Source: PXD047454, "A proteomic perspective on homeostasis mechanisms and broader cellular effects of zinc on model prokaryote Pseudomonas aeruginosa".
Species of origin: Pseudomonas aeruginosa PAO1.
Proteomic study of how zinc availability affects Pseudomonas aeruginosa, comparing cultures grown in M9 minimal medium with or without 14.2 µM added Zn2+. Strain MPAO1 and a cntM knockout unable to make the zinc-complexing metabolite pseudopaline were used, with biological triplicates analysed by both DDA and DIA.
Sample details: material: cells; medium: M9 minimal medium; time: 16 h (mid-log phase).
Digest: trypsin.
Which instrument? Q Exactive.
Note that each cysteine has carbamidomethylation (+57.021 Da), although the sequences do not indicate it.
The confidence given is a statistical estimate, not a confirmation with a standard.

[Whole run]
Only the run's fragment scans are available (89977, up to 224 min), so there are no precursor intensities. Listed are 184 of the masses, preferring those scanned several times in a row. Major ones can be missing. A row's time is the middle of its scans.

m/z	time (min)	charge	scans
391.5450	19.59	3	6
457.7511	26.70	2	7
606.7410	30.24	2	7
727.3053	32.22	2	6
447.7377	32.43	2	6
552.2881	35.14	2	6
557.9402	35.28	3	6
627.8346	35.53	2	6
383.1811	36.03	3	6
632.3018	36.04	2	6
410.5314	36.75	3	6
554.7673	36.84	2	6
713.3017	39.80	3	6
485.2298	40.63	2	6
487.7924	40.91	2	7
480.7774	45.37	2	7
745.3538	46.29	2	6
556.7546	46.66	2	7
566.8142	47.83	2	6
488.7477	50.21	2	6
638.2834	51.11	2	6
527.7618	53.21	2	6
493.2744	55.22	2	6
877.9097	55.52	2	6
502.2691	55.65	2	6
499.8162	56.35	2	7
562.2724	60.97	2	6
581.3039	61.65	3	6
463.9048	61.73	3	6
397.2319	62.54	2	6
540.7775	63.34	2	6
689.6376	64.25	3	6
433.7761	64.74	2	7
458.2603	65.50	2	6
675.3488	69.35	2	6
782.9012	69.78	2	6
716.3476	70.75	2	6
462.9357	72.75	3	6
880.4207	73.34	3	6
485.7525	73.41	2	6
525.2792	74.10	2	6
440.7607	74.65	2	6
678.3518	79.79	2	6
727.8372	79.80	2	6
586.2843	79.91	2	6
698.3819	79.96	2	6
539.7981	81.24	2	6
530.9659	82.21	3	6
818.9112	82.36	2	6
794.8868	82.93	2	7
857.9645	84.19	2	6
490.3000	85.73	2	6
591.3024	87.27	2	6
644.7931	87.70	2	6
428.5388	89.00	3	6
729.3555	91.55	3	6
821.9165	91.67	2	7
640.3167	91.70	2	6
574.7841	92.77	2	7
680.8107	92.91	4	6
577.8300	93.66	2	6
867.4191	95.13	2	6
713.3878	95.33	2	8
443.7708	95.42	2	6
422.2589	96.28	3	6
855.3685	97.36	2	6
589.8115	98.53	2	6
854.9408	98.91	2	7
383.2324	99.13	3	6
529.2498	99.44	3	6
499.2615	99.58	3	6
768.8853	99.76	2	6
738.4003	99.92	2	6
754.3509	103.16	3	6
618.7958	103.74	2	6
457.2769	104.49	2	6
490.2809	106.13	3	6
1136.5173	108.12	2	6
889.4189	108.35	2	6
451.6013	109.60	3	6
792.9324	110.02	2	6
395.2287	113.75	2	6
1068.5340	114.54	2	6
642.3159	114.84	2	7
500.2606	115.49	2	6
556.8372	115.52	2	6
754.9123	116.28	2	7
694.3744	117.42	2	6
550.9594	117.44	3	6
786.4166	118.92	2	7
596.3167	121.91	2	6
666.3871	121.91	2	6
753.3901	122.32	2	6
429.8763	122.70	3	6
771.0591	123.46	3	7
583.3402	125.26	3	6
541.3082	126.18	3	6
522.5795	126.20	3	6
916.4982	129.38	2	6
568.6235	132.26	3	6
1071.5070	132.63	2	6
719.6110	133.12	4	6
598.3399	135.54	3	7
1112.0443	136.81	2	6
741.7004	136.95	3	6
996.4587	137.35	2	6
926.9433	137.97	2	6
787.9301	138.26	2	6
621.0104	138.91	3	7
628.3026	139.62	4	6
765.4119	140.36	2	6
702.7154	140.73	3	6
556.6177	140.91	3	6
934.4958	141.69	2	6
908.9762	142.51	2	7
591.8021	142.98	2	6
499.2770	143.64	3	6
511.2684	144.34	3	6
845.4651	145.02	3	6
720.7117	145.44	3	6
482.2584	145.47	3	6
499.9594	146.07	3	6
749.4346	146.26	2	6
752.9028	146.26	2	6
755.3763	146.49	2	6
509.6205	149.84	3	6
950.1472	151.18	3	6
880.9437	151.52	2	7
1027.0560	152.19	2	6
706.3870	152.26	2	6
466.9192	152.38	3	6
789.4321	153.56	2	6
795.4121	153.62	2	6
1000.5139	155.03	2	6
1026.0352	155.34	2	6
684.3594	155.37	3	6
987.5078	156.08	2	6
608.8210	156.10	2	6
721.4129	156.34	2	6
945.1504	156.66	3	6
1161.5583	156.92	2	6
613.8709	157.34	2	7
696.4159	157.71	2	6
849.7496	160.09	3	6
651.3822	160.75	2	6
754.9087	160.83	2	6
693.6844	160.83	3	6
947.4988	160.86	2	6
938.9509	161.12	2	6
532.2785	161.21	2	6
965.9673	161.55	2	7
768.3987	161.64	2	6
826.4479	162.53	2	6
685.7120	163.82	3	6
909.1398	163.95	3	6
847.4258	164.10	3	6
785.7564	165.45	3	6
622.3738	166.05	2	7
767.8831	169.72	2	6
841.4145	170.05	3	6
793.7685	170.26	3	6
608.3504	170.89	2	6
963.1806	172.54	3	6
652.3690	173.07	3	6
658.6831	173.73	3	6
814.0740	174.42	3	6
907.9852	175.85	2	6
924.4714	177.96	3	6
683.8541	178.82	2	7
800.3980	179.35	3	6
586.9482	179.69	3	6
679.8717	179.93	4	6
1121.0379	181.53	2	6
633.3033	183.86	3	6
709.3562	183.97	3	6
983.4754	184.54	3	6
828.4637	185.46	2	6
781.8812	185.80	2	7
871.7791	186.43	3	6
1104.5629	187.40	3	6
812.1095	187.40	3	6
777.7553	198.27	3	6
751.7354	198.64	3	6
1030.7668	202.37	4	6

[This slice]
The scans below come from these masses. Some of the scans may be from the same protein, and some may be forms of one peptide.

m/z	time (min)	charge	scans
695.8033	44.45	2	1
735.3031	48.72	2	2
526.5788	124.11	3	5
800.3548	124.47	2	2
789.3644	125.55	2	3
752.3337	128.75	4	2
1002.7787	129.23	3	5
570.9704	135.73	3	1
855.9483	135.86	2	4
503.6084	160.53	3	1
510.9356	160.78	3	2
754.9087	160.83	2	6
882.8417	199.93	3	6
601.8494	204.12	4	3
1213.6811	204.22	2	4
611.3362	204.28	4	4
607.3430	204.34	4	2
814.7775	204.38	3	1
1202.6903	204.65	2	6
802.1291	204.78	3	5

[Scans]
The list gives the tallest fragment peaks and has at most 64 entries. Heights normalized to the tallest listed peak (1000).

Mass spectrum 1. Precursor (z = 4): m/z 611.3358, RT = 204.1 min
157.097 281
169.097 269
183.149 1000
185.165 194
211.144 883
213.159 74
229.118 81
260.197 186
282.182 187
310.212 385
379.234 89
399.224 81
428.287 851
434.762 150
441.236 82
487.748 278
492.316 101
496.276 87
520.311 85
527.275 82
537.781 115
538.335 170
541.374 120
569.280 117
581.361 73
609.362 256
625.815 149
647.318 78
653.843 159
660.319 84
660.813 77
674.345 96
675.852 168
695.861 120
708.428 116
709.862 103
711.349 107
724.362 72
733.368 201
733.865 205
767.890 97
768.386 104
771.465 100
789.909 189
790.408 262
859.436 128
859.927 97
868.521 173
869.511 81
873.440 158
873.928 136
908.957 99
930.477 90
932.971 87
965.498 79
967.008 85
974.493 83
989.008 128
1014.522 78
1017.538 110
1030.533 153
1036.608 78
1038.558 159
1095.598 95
Marked peaks: 428.287 y4, 310.212 internal VPL, 157.097 b2, 790.408 y14++ iso1, 609.362 internal PLVLDA, 733.865 y13++ iso1, 733.368 y13++, 789.909 y14++, 282.182 internal LPA, 260.197 y2, 868.521 y8, 1038.558 y19++, 434.762 y8++, 989.008 y18++, 541.374 y5, 771.465 y7, 379.234 internal LPAP, 441.236 internal PTEI, 399.224 internal VLDA, 1036.608 y10, 724.362 y13-H2O++
Candidate: GVPLVLDAVIDYLPAPTEIPAIK with a calcium ion in place of two protons (+37.947 Da) (unlocalised)
Confidence in the match: 90%
Protein: Elongation factor G 1 (fusA, Q9HWD2)

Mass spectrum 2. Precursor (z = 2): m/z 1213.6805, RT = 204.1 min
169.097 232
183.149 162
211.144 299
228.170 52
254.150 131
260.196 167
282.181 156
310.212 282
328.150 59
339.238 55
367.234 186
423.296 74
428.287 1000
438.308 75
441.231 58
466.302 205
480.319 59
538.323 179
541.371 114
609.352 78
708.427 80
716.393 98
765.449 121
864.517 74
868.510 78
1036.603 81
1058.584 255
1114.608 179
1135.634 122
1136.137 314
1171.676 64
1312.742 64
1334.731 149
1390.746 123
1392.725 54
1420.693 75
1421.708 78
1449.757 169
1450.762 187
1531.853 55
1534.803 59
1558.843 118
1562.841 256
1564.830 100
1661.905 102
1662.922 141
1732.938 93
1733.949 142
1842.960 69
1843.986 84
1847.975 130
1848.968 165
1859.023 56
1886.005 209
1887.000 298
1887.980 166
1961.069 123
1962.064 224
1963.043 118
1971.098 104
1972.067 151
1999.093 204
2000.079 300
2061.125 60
Against scan 1, this peptide measures about 15.97 Da lighter. Recurring here: scan 1's y2, y4, y5, y8 and y10.
Marked peaks: 428.287 y4, 1136.137 y21++ iso1, 211.144 internal PL, 1887.000 b18 iso1, 310.212 internal VPL, 1562.841 y14, 169.097 internal PA, 1962.064 y18 iso1, 1886.005 b18, 466.302 b5, 1999.093 b19, 1450.762 y13 iso1, 367.234 b4, 538.323 internal PLVLD, 1114.608 b11, 1449.757 y13, 260.196 y2, 1848.968 y17 iso1, 183.149 internal PL-CO, 282.181 internal LPA, 1733.949 y16 iso1, 1662.922 y15 iso1, 254.150 b3, 1847.975 y17, 1390.746 b13, 1961.069 y18, 1135.634 y21++, 765.449 b8, 1558.843 b15, 541.371 y5, 1661.905 y15, 1732.938 y16, 1036.603 y10, 868.510 y8, 438.308 a5, 423.296 internal PLVL, 864.517 b9, 1312.742 y12, 328.150 internal PTE, 441.231 internal PTEI, 339.238 a4
Candidate: GVPLVLDAVIDYLPAPTEIPAIK and a sodium ion in place of a proton (+21.982 Da), position not fixed by the fragments
Confidence in the match: 90%
Protein: Elongation factor G 1 (fusA, Q9HWD2)

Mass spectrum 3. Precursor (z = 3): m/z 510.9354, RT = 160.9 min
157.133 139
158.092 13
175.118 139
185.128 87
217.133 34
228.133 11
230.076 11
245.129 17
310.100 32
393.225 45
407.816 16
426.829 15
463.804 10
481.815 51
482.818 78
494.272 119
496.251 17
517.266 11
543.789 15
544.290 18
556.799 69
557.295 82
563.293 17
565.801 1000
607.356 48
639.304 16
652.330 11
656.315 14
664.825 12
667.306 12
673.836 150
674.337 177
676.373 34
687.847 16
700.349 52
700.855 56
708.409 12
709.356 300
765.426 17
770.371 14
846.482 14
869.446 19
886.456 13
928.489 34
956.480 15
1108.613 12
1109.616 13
Marked peaks: 709.356 y13++, 674.337 y12++ iso1, 673.836 y12++, 175.118 y1, 157.133 a2, 494.272 y4, 185.128 b2, 700.855 y13-H2O++ iso1, 700.349 y13-H2O++, 607.356 y5, 393.225 y3, 310.100 internal ATD[Cation:Na], 765.426 y7, 846.482 y8-H2O, 158.092 y1-NH3, 1109.616 y10 iso1, 1108.613 y10, 708.409 y6, 667.306 b6
Candidate: IATDPFVGTLTFAR + a sodium ion in place of a proton (+21.982 Da) (site open)
Confidence in the match: 90%
Protein: Elongation factor G 1 (fusA, Q9HWD2) (or a close relative)

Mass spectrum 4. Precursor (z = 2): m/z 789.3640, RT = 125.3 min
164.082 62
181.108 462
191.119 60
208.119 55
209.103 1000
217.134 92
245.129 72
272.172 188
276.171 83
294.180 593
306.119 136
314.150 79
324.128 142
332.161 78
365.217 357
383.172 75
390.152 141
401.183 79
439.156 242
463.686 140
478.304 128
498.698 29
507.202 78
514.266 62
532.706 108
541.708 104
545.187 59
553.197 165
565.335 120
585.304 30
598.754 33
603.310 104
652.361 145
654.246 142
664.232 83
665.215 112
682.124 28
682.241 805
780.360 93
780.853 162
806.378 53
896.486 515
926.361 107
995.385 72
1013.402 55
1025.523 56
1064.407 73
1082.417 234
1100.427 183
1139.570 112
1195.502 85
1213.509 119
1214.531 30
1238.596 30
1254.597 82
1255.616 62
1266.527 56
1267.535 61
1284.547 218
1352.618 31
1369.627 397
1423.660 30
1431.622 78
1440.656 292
Marked peaks: 209.103 b2, 682.241 b6, 294.180 y2, 896.486 y8, 181.108 a2, 1369.627 y12, 365.217 y3, 1440.656 y13, 439.156 b4, 1082.417 b10-H2O, 1284.547 b12, 1100.427 b10, 553.197 b5, 780.853 precursor-NH3++, 652.361 y6, 324.128 b3, 654.246 a6, 390.152 b7++, 463.686 b8++, 306.119 b3-H2O, 478.304 y4, 565.335 y5, 1213.509 b11, 665.215 b6-NH3, 1139.570 y10, 926.361 b8, 603.310 internal PFSSLA, 541.708 b10-H2O++, 780.360 precursor-H2O++, 217.134 internal PF-CO, 1195.502 b11-H2O, 664.232 b6-H2O, 276.171 y2-H2O, 1254.597 y11, 314.150 internal PFS-H2O, 1431.622 b13, 507.202 b9++, 332.161 internal PFS, 245.129 internal PF, 995.385 b9-H2O, 1267.535 b12-NH3, 1266.527 b12-H2O, 1025.523 y9, 1013.402 b9
Candidate: HADDNEPFSSLAFK
Confidence in the match: 99%
Protein: Elongation factor G 1 (fusA, Q9HWD2)

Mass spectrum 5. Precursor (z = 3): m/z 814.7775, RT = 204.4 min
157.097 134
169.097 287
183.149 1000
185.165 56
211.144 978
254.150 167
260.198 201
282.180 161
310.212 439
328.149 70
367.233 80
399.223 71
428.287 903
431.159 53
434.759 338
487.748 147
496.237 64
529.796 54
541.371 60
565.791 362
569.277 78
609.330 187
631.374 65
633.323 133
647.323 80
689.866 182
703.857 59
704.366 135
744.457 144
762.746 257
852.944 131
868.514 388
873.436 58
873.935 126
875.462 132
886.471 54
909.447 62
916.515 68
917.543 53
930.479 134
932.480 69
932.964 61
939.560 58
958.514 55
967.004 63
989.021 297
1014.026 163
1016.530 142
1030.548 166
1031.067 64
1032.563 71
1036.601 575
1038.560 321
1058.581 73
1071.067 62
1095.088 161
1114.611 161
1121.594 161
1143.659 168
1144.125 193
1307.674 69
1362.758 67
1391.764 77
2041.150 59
Same neutral mass as scan 1, in a different charge state and at about the same time. A modification may sit on another residue here, which would move the fragments between the two sites. The peaks in common include that scan's y2, y4, y5, y8, y8++, y10, y18++ and y19++.
Marked peaks: 428.287 y4, 1036.601 y10, 310.212 internal VPL, 868.514 y8, 434.759 y8++, 1038.560 y19++, 989.021 y18++, 762.746 y21+++, 260.198 y2, 254.150 b3, 282.180 internal LPA, 1095.088 y20++, 157.097 b2, 367.233 b4, 399.223 internal AVID, 328.149 internal PTE, 932.480 y17++, 496.237 internal PAPTE, 541.371 y5, 939.560 y9
Candidate: GVPLVLDAVIDYLPAPTEIPAIK and a calcium ion in place of two protons (+37.947 Da), position not fixed by the fragments
Confidence in the match: 90%
Protein: Elongation factor G 1 (fusA, Q9HWD2)

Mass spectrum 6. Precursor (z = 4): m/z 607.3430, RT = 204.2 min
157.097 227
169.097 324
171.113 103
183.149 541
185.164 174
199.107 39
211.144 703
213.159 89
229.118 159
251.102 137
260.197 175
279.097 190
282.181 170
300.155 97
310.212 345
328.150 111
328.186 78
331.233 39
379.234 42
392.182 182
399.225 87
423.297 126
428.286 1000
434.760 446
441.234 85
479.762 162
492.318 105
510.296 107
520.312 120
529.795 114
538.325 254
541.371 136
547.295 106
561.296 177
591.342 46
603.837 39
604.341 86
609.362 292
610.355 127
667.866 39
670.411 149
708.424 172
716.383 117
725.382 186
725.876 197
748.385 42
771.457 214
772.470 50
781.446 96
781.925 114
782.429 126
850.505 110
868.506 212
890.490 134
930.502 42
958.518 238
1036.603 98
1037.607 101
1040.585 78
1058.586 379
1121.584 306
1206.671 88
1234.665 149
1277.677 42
The same neutral mass as scan 2, in a different charge state and at about the same time. The peaks in common include scan 2's y2, y4, y5, y8 and y10.
Marked peaks: 428.286 y4, 434.760 y8++, 310.212 internal VPL, 609.362 internal PLVLDA, 538.325 internal PLVLD, 157.097 b2, 771.457 y7, 868.506 y8, 725.382 y13++, 260.197 y2, 282.181 internal LPA, 670.411 y6, 541.371 y5, 423.297 internal PLVL, 782.429 y14++ iso1, 716.383 y13-H2O++, 781.925 y14++, 328.150 internal PTE, 850.505 y8-H2O, 510.296 y10-NH3++, 1037.607 y10 iso1, 1036.603 y10, 300.155 internal LDA, 399.225 internal VLDA, 441.234 internal PTEI, 328.186 internal VLD, 379.234 internal LPAP, 1277.677 b12, 331.233 y3
Candidate: GVPLVLDAVIDYLPAPTEIPAIK, carrying a sodium ion in place of a proton (+21.982 Da) at an undetermined site
Confidence in the match: 90%
Protein: Elongation factor G 1 (fusA, Q9HWD2)

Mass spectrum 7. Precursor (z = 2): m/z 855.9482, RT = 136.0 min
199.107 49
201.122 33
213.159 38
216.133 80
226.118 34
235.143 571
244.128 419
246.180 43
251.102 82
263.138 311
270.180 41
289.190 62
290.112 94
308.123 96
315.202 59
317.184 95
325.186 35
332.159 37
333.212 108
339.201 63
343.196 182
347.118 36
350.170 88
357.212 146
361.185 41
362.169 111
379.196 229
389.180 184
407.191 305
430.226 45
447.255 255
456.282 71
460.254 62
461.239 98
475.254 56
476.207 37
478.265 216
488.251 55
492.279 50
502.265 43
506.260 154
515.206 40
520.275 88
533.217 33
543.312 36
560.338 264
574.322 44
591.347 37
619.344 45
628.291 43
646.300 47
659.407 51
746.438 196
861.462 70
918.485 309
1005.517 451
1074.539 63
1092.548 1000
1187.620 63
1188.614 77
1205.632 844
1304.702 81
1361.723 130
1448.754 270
Marked peaks: 1092.548 y11, 1205.632 y12, 235.143 a2, 1005.517 y10, 244.128 internal SGV, 263.138 b2, 918.485 y9, 407.191 b4, 1448.754 y15, 560.338 y5, 447.255 y4, 379.196 a4, 478.265 a5, 746.438 y7, 389.180 b4-H2O, 506.260 b5, 357.212 internal SGVL, 1361.723 y14, 333.212 y3, 308.123 internal YSG, 290.112 internal YSG-H2O, 350.170 b3, 251.102 internal YS, 1304.702 y13, 1188.614 y12-NH3, 861.462 y8, 1187.620 y12-H2O, 1074.539 y11-H2O, 315.202 y3-H2O, 488.251 b5-H2O, 659.407 y6, 619.344 b6, 430.226 y4-NH3, 246.180 y2, 270.180 internal GVL, 213.159 internal VL, 332.159 b3-H2O, 591.347 a6, 347.118 internal SSGD, 543.312 y5-NH3, 226.118 internal SGV-H2O, 201.122 internal LS
Candidate: VYSGVLSSGDSVLNSVK
Confidence in the match: 99%
Protein: Elongation factor G 1 (fusA, Q9HWD2)

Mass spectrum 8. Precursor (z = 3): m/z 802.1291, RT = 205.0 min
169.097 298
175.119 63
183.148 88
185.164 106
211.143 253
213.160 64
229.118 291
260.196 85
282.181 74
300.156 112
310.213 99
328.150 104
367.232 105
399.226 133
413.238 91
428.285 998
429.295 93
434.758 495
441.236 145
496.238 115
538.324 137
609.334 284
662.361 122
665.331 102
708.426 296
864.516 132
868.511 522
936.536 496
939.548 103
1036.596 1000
Relative to scan 6, this peptide measures about 21.98 Da lighter. Shared peaks include scan 6's y2, y4, y8, y8++ and y10.
Marked peaks: 1036.596 y10, 428.285 y4, 868.511 y8, 434.758 y8++, 169.097 internal PA, 229.118 internal LD, 211.143 internal PL, 538.324 internal PLVLD, 864.516 b9, 496.238 internal PAPTE, 300.156 internal LDA, 185.164 internal LV-CO, 367.232 b4, 328.150 internal PTE, 939.548 y9, 310.213 internal VPL, 183.148 internal PL-CO, 260.196 y2, 282.181 internal LPA, 213.160 internal LV
Candidate: GVPLVLDAVIDYLPAPTEIPAIK
Confidence in the match: 90%
Protein: Elongation factor G 1 (fusA, Q9HWD2)

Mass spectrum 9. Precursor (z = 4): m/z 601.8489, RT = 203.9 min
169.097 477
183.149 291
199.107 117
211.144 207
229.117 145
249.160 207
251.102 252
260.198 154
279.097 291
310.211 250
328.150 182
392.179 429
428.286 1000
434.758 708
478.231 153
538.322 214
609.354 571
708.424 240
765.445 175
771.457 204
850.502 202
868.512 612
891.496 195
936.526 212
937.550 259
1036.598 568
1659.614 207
The same neutral mass as scan 8, at another charge. The peaks in common include scan 8's y2, y4, y8, y8++ and y10.
Marked peaks: 428.286 y4, 434.758 y8++, 868.512 y8, 609.354 internal PLVLDA, 1036.598 y10, 169.097 internal PA, 392.179 internal IDY, 279.097 internal DY, 183.149 internal PL-CO, 251.102 internal DY-CO, 310.211 internal VPL, 538.322 internal PLVLD, 211.144 internal PL, 771.457 y7, 850.502 y8-H2O, 328.150 internal PTE, 765.445 b8, 260.198 y2, 229.117 internal LD, 199.107 internal PT
Candidate: GVPLVLDAVIDYLPAPTEIPAIK
Confidence in the match: 90%
Protein: Elongation factor G 1 (fusA, Q9HWD2)

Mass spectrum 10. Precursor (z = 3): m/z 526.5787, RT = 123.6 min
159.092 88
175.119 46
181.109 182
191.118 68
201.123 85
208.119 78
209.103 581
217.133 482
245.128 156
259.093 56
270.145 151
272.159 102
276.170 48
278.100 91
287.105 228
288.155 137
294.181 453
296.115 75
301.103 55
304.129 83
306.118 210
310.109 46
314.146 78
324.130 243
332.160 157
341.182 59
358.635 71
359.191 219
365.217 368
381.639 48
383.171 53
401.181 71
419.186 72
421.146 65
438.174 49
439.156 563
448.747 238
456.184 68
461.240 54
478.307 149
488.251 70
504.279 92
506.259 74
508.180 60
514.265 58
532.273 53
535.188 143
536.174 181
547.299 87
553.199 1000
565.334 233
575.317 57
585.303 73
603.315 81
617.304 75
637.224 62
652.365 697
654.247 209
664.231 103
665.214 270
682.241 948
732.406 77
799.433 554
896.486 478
The same neutral mass as scan 4, at another charge, but 2 min earlier. Recurring here: scan 4's b4, b5, b6, y2, y3, y5, y6 and y8.
Marked peaks: 553.199 b5, 682.241 b6, 652.365 y6, 209.103 b2, 439.156 b4, 799.433 y7, 217.133 internal PF-CO, 896.486 y8, 294.181 y2, 365.217 y3, 665.214 b6-NH3, 324.130 b3, 448.747 y8++, 565.334 y5, 359.191 internal SSLA, 306.118 b3-H2O, 654.247 a6, 181.109 a2, 536.174 b5-NH3, 332.160 internal PFS, 245.128 internal PF, 270.145 internal SSL-H2O, 535.188 b5-H2O, 288.155 internal SSL, 664.231 b6-H2O, 272.159 internal SLA, 201.123 internal SL, 603.315 internal PFSSLA, 314.146 internal PFS-H2O, 421.146 b4-H2O, 532.273 internal PFSSL, 381.639 b7-NH3++, 276.170 y2-H2O
Candidate: HADDNEPFSSLAFK
Confidence in the match: 99%
Protein: Elongation factor G 1 (fusA, Q9HWD2)

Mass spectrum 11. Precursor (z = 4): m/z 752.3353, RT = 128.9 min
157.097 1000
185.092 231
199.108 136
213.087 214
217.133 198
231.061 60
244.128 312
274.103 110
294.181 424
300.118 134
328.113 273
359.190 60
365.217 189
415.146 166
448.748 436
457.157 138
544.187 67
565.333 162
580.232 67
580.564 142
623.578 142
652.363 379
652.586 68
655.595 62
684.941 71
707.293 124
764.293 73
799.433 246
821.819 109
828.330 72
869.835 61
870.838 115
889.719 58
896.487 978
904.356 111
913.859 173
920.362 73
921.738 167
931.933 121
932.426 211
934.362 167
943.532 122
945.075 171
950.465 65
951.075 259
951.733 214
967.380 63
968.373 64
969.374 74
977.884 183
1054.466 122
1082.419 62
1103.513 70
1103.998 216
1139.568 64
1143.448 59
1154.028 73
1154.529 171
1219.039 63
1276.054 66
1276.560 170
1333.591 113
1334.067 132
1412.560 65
Relative to scan 10, this peptide measures about 1428.60 Da heavier. Shared peaks include scan 10's y2, y3, y5, y6, y7, y8 and y8++.
Marked peaks: 157.097 b2, 896.487 y8, 448.748 y8++, 294.181 y2, 652.363 y6, 244.128 b3, 328.113 internal PDD, 799.433 y7, 185.092 internal SP, 213.087 internal PD, 932.426 y16++ iso1, 365.217 y3, 1154.529 y20++ iso1, 1276.560 y22++ iso1, 921.738 y24+++, 415.146 internal SPDD, 565.333 y5, 457.157 internal PDDE, 300.118 internal SPD, 931.933 y16++, 1333.591 y23++, 1154.028 y20++, 1103.513 y19++, 1276.054 y22++, 1139.568 y10, 359.190 internal SSLA, 231.061 internal DD
Candidate: GVSPDDETVEDERHADDNEPFSSLAFK
Confidence in the match: 99%
Protein: Elongation factor G 1 (fusA, Q9HWD2)

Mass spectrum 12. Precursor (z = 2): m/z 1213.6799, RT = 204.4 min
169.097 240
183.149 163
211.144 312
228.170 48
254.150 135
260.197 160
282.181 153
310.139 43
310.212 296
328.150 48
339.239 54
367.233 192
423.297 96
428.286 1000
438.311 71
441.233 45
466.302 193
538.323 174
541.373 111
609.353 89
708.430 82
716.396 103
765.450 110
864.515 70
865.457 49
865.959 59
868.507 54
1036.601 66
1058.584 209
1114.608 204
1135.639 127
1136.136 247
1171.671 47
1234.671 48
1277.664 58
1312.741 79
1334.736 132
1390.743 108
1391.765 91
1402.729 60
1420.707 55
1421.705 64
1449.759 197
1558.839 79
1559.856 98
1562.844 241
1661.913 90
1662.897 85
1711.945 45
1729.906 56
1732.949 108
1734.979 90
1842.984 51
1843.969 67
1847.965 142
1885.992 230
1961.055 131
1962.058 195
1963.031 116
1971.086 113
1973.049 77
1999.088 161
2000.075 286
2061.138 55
The same precursor as scan 2 and at about the same time. The peaks in common include that scan's y12, y13, y14, y15, y16, y17, y18 and y21++.
Marked peaks: 428.286 y4, 211.144 internal PL, 310.212 internal VPL, 2000.075 b19 iso1, 1136.136 y21++ iso1, 1562.844 y14, 169.097 internal PA, 1885.992 b18, 1114.608 b11, 1449.759 y13, 1962.058 y18 iso1, 466.302 b5, 367.233 b4, 538.323 internal PLVLD, 183.149 internal PL-CO, 1999.088 b19, 260.197 y2, 282.181 internal LPA, 1847.965 y17, 254.150 b3, 1961.055 y18, 1135.639 y21++, 1971.086 a19, 541.373 y5, 765.450 b8, 1390.743 b13, 1732.949 y16, 423.297 internal PLVL, 1661.913 y15, 1558.839 b15, 1312.741 y12, 864.515 b9, 1036.601 y10, 1277.664 b12, 339.239 a4, 868.507 y8, 328.150 internal PTE, 441.233 internal PTEI, 310.139 internal PTE-H2O
Candidate: GVPLVLDAVIDYLPAPTEIPAIK with a sodium ion in place of a proton (+21.982 Da); the site is not settled
Confidence in the match: 90%
Protein: Elongation factor G 1 (fusA, Q9HWD2)

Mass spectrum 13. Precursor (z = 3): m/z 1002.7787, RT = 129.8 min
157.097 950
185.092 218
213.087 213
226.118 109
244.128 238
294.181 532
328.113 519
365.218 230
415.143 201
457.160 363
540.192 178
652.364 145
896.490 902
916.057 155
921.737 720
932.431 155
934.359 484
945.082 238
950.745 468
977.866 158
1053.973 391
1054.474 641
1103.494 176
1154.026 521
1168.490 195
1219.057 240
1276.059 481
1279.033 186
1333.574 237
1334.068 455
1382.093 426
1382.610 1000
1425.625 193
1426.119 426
Same neutral mass as scan 11, at another charge. The peaks in common include that scan's y3, y6, y8, y19++, y20++, y22++, y23++ and y24+++.
Marked peaks: 157.097 b2, 896.490 y8, 921.737 y24+++, 1054.474 y18++ iso1, 294.181 y2, 1154.026 y20++, 328.113 internal PDD, 1276.059 y22++, 950.745 y25+++, 1334.068 y23++ iso1, 1382.093 y24++, 1426.119 y25++ iso1, 1053.973 y18++, 244.128 b3, 1333.574 y23++, 365.218 y3, 185.092 internal SP, 213.087 internal PD, 415.143 internal SPDD, 1425.625 y25++, 1103.494 y19++, 652.364 y6, 226.118 b3-H2O
Candidate: GVSPDDETVEDERHADDNEPFSSLAFK
Confidence in the match: 90%
Protein: Elongation factor G 1 (fusA, Q9HWD2)

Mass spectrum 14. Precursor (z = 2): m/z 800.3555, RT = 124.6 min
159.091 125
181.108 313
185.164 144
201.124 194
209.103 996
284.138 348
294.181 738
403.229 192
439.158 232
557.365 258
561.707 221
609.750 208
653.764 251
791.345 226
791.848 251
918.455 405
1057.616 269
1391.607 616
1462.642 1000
Marked peaks: 1462.642 y13, 209.103 b2, 294.181 y2, 1391.607 y12, 181.108 a2, 791.848 precursor-NH3++, 653.764 b12++, 439.158 b4, 791.345 precursor-H2O++, 561.707 b10++, 201.124 internal SL
Candidate: HADDNEPFSSLAFK, carrying a sodium ion in place of a proton (+21.982 Da) at an undetermined site
Confidence in the match: 40%
Protein: Elongation factor G 1 (fusA, Q9HWD2), if the peptide is right

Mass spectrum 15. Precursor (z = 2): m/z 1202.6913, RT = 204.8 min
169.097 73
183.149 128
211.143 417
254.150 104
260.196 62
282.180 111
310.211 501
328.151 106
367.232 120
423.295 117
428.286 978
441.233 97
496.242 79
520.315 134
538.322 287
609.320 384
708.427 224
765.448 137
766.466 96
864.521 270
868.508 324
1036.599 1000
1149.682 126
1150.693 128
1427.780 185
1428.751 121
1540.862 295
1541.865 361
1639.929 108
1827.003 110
The same neutral mass as scan 9, in a different charge state. The peaks in common include scan 9's b8, y2, y4, y8 and y10.
Marked peaks: 1036.599 y10, 428.286 y4, 310.211 internal VPL, 211.143 internal PL, 609.320 internal PAPTEI, 1541.865 y14 iso1, 868.508 y8, 1540.862 y14, 538.322 internal PLVLD, 864.521 b9, 1427.780 y13, 765.448 b8, 1150.693 y11 iso1, 183.149 internal PL-CO, 1149.682 y11, 367.232 b4, 423.295 internal PLVL, 282.180 internal LPA, 1639.929 y15, 328.151 internal PTE, 254.150 b3, 441.233 internal PTEI, 496.242 internal PAPTE, 169.097 internal PA, 260.196 y2
Candidate: GVPLVLDAVIDYLPAPTEIPAIK
Confidence in the match: 90%
Protein: Elongation factor G 1 (fusA, Q9HWD2)

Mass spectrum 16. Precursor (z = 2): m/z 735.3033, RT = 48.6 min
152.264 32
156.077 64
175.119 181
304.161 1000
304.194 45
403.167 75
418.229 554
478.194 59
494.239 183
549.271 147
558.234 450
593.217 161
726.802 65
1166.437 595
Marked peaks: 304.161 y2, 1166.437 b11, 175.119 y1, 593.217 b6, 726.802 precursor-NH3++, 478.194 b5
Candidate: GVSPDDETVEDER and a sodium ion in place of a proton (+21.982 Da), position not fixed by the fragments
Confidence in the match: 40%
Protein: Elongation factor G 1 (fusA, Q9HWD2), if the peptide is right

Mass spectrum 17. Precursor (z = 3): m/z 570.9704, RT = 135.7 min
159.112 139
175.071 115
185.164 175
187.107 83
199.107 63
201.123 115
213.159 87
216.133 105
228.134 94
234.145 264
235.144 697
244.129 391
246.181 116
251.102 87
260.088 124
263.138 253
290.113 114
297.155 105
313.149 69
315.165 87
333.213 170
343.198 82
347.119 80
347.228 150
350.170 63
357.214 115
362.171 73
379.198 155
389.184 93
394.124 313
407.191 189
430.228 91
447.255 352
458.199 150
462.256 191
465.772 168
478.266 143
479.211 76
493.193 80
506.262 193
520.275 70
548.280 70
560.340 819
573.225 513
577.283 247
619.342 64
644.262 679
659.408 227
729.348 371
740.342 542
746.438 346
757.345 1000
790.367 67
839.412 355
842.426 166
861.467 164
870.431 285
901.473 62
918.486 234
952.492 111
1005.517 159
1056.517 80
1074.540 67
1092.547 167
Same neutral mass as scan 7, at another charge and at about the same time. Shared peaks include scan 7's y4, y5, y6, y7, y8, y9, y10 and y11.
Marked peaks: 560.340 y5, 235.144 a2, 244.129 internal SGV, 447.255 y4, 746.438 y7, 263.138 b2, 918.486 y9, 659.408 y6, 506.262 b5, 407.191 b4, 333.213 y3, 1092.547 y11, 861.467 y8, 1005.517 y10, 379.198 a4, 478.266 a5, 260.088 internal SGD, 246.181 y2, 357.214 internal SGVL, 297.155 internal LNS-H2O, 389.184 b4-H2O, 430.228 y4-NH3, 315.165 internal LNS, 347.119 internal SSGD, 1074.540 y11-H2O, 619.342 b6, 350.170 b3
Candidate: VYSGVLSSGDSVLNSVK
Confidence in the match: 99%
Protein: Elongation factor G 1 (fusA, Q9HWD2)
Likely co-fragmented peptide: DRGEDALIVYDDLSK [z=3] - 234.145 y2, 347.228 y3, 458.199 b4, 462.256 y4, 573.225 b5, 577.283 y5, 644.262 b6, 740.342 y6, 757.345 b7, 839.412 y7, 870.431 b8, 952.492 y8

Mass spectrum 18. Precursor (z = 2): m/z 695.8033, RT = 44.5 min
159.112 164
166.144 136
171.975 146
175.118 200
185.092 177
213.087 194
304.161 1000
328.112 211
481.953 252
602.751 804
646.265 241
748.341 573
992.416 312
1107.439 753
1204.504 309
Marked peaks: 304.161 y2, 602.751 y10++, 1107.439 y9, 748.341 y6, 992.416 y8, 1204.504 y10, 646.265 y11++, 328.112 internal PDD, 175.118 y1, 213.087 internal PD, 185.092 internal SP, 159.112 a2
Candidate: VSPDDETVEDER
Confidence in the match: 99%
Protein: Elongation factor G 1 (fusA, Q9HWD2)

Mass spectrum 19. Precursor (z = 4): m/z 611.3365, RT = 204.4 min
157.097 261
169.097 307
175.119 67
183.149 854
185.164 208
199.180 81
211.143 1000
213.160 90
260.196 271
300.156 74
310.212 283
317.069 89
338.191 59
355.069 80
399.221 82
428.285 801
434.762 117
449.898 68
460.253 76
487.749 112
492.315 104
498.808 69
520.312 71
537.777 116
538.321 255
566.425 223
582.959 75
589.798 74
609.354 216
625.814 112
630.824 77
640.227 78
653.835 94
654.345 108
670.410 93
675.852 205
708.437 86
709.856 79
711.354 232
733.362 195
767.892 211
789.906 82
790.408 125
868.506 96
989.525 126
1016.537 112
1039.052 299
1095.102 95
Marked peaks: none made
Candidate: unidentified

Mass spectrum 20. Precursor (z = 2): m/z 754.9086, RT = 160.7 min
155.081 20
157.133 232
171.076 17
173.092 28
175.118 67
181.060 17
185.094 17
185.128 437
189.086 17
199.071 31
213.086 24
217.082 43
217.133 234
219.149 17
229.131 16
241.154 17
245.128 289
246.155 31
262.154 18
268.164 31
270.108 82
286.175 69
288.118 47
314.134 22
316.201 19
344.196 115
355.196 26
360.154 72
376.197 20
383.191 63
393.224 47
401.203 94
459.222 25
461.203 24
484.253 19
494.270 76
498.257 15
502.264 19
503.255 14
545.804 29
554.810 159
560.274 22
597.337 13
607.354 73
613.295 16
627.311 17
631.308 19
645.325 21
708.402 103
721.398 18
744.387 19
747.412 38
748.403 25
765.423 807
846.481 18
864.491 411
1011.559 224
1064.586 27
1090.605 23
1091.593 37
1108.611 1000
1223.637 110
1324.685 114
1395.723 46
Compared with scan 3, the neutral mass is about 21.98 Da lighter. Recurring here: scan 3's b2, y1, y3, y4, y5, y6, y7 and y10. Moved by the same mass: scan 3's b6 to 645.325.
Marked peaks: 1108.611 y10, 765.423 y7, 185.128 b2, 864.491 y8, 245.128 internal PF, 217.133 internal PF-CO, 157.133 a2, 1011.559 y9, 554.810 y10++, 344.196 internal PFV, 1324.685 y12, 1223.637 y11, 708.402 y6, 401.203 b4, 270.108 internal ATD-H2O, 494.270 y4, 607.354 y5, 360.154 internal DPF, 286.175 b3, 175.118 y1, 383.191 b4-H2O, 393.224 y3, 288.118 internal ATD, 1395.723 y13, 217.082 internal TD, 747.412 y7-H2O, 1091.593 y10-NH3, 246.155 y2, 268.164 b3-H2O, 199.071 internal TD-H2O, 545.804 y10-H2O++, 173.092 internal AT, 748.403 y7-NH3, 459.222 internal DPFV, 461.203 internal TDPF, 213.086 internal DP, 1090.605 y10-H2O, 314.134 internal TDP, 645.325 b6, 155.081 internal AT-H2O, 376.197 y3-NH3, 744.387 b7, 502.264 internal PFVGT, 846.481 y8-H2O, 627.311 b6-H2O, 189.086 internal TD-CO, 229.131 y2-NH3, 498.257 b5
Candidate: IATDPFVGTLTFAR
Confidence in the match: 99%
Protein: Elongation factor G 1 (fusA, Q9HWD2) (or a close relative)

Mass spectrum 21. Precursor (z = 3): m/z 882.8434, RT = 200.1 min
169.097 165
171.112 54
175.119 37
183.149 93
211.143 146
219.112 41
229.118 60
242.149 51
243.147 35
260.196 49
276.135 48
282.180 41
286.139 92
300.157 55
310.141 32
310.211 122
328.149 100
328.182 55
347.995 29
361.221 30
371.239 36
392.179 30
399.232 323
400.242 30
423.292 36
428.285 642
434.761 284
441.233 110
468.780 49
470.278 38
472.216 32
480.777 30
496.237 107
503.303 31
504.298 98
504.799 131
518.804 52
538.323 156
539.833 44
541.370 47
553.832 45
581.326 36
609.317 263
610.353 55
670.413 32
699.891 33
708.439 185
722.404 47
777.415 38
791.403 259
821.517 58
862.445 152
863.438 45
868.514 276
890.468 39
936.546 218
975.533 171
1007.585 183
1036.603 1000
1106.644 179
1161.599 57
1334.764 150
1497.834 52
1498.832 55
Relative to scan 15, this peptide measures about 242.14 Da heavier. The peaks in common include scan 15's y2, y4, y8 and y10. Moved by the same mass: scan 15's b8 to 1007.585 (b10 here), b9 to 1106.644 (b11 here).
Marked peaks: 1036.603 y10, 428.285 y4, 399.232 b4, 434.761 y8++, 868.514 y8, 936.546 b9, 708.439 b7, 1007.585 b10, 1106.644 b11, 169.097 internal PA, 538.323 internal PLVLD, 1334.764 b13, 211.143 internal PL, 310.211 internal VPL, 441.233 internal PTEI, 496.237 internal PAPTE, 328.149 internal PTE, 504.298 b10++, 183.149 internal PL-CO, 286.139 internal DAV, 229.118 internal LD, 821.517 b8, 1498.832 b14 iso1, 300.157 internal LDA, 171.112 internal AV, 1497.834 b14, 518.804 y10++, 260.196 y2, 468.780 b9++, 541.370 y5, 553.832 b11++, 282.180 internal LPA, 470.278 y9++, 371.239 a4, 243.147 b2, 670.413 y6, 310.141 internal PTE-H2O, 392.179 internal IDY
Candidate: NKGVPLVLDAVIDYLPAPTEIPAIK
Confidence in the match: 99%
Protein: Elongation factor G 1 (fusA, Q9HWD2)

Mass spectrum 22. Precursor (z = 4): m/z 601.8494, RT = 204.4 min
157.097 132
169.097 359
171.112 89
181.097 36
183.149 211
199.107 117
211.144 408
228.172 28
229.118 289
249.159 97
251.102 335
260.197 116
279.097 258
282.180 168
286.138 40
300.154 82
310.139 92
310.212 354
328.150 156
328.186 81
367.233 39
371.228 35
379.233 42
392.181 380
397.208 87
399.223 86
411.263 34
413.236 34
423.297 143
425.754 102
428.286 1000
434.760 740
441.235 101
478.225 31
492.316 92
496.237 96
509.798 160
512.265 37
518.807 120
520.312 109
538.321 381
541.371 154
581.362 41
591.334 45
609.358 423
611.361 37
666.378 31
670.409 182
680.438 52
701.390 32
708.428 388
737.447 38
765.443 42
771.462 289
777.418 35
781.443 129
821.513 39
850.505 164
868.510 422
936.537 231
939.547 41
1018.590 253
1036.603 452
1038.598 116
The same neutral mass as scan 15, at another charge and at about the same time. Recurring here: scan 15's b4, b8, y2, y4, y8 and y10.
Marked peaks: 428.286 y4, 434.760 y8++, 1036.603 y10, 609.358 internal PLVLDA, 868.510 y8, 211.144 internal PL, 538.321 internal PLVLD, 392.181 internal IDY, 169.097 internal PA, 310.212 internal VPL, 251.102 internal DY-CO, 229.118 internal LD, 771.462 y7, 279.097 internal DY, 1018.590 y10-H2O, 183.149 internal PL-CO, 670.409 y6, 282.180 internal LPA, 850.505 y8-H2O, 509.798 y10-H2O++, 328.150 internal PTE, 541.371 y5, 423.297 internal PLVL, 157.097 b2, 518.807 y10++, 199.107 internal PT, 260.197 y2, 425.754 y8-H2O++, 441.235 internal PTEI, 496.237 internal PAPTE, 310.139 internal PTE-H2O, 171.112 internal AV, 399.223 internal VLDA, 300.154 internal LDA, 328.186 internal VLD, 765.443 b8, 379.233 internal LPAP, 939.547 y9, 286.138 internal DAV, 367.233 b4, 181.097 internal PT-H2O, 411.263 y4-NH3
Candidate: GVPLVLDAVIDYLPAPTEIPAIK
Confidence in the match: 99%
Protein: Elongation factor G 1 (fusA, Q9HWD2)

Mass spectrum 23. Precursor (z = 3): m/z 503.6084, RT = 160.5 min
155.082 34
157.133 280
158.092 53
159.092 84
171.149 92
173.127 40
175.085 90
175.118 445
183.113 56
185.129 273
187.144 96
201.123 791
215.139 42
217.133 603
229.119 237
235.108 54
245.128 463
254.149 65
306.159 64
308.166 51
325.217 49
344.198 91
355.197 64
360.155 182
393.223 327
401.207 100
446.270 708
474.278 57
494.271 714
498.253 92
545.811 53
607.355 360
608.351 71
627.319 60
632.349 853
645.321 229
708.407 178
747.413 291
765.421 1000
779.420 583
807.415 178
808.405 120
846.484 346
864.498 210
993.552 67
The same neutral mass as scan 20, at another charge and at about the same time. The peaks in common include that scan's b6, y1, y3, y4, y5, y6, y7 and y8.
Marked peaks: 765.421 y7, 494.271 y4, 217.133 internal PF-CO, 245.128 internal PF, 175.118 y1, 607.355 y5, 846.484 y8-H2O, 393.223 y3, 747.413 y7-H2O, 157.133 a2, 185.129 b2, 645.321 b6, 864.498 y8, 360.155 internal DPF, 708.407 y6, 401.207 b4, 187.144 internal TL-CO, 498.253 b5, 344.198 internal PFV, 993.552 y9-H2O, 627.319 b6-H2O, 158.092 y1-NH3, 545.811 y10-H2O++, 215.139 internal TL
Candidate: IATDPFVGTLTFAR
Confidence in the match: 99%
Protein: Elongation factor G 1 (fusA, Q9HWD2) (or a close relative)

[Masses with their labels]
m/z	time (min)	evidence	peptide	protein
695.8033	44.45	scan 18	VSPDDETVEDER	fusA
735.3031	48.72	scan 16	GVSPDDETVEDER, carrying a sodium ion in place of a proton (+21.982 Da) at an undetermined site (only a guess)	fusA, if the peptide is right
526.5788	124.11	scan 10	HADDNEPFSSLAFK	fusA
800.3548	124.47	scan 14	HADDNEPFSSLAFK with a sodium ion in place of a proton (+21.982 Da) (unlocalised) (only a guess)	fusA, if the peptide is right
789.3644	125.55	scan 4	HADDNEPFSSLAFK	fusA
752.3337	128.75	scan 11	GVSPDDETVEDERHADDNEPFSSLAFK	fusA
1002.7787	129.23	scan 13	GVSPDDETVEDERHADDNEPFSSLAFK	fusA
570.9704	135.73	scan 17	VYSGVLSSGDSVLNSVK	fusA
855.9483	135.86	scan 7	VYSGVLSSGDSVLNSVK	fusA
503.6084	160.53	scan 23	IATDPFVGTLTFAR	fusA (or a close relative)
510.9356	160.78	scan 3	IATDPFVGTLTFAR with a sodium ion in place of a proton (+21.982 Da); the site is not settled	fusA (or a close relative)
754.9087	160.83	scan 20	IATDPFVGTLTFAR	fusA (or a close relative)
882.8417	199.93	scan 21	NKGVPLVLDAVIDYLPAPTEIPAIK	fusA
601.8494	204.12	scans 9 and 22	GVPLVLDAVIDYLPAPTEIPAIK	fusA
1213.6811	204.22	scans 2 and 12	GVPLVLDAVIDYLPAPTEIPAIK and a sodium ion in place of a proton (+21.982 Da), position not fixed by the fragments	fusA
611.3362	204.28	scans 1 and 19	GVPLVLDAVIDYLPAPTEIPAIK and a calcium ion in place of two protons (+37.947 Da), position not fixed by the fragments	fusA
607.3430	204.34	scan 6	GVPLVLDAVIDYLPAPTEIPAIK + a sodium ion in place of a proton (+21.982 Da) (site open)	fusA
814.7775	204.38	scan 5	GVPLVLDAVIDYLPAPTEIPAIK and a calcium ion in place of two protons (+37.947 Da), position not fixed by the fragments	fusA
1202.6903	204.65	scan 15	GVPLVLDAVIDYLPAPTEIPAIK	fusA
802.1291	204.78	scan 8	GVPLVLDAVIDYLPAPTEIPAIK	fusA

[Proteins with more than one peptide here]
- Scans 1, 2, 3, 4, 5, 6, 7, 8, 9, 10, 11, 12, 13, 15, 17, 18, 20, 21, 22 and 23: 7 peptides of Elongation factor G 1 (fusA, Q9HWD2). These scans cover residues 272-354 of its 706 residues. 1 of the peptides could also come from a close relative. Scans 14 and 16 may belong here too.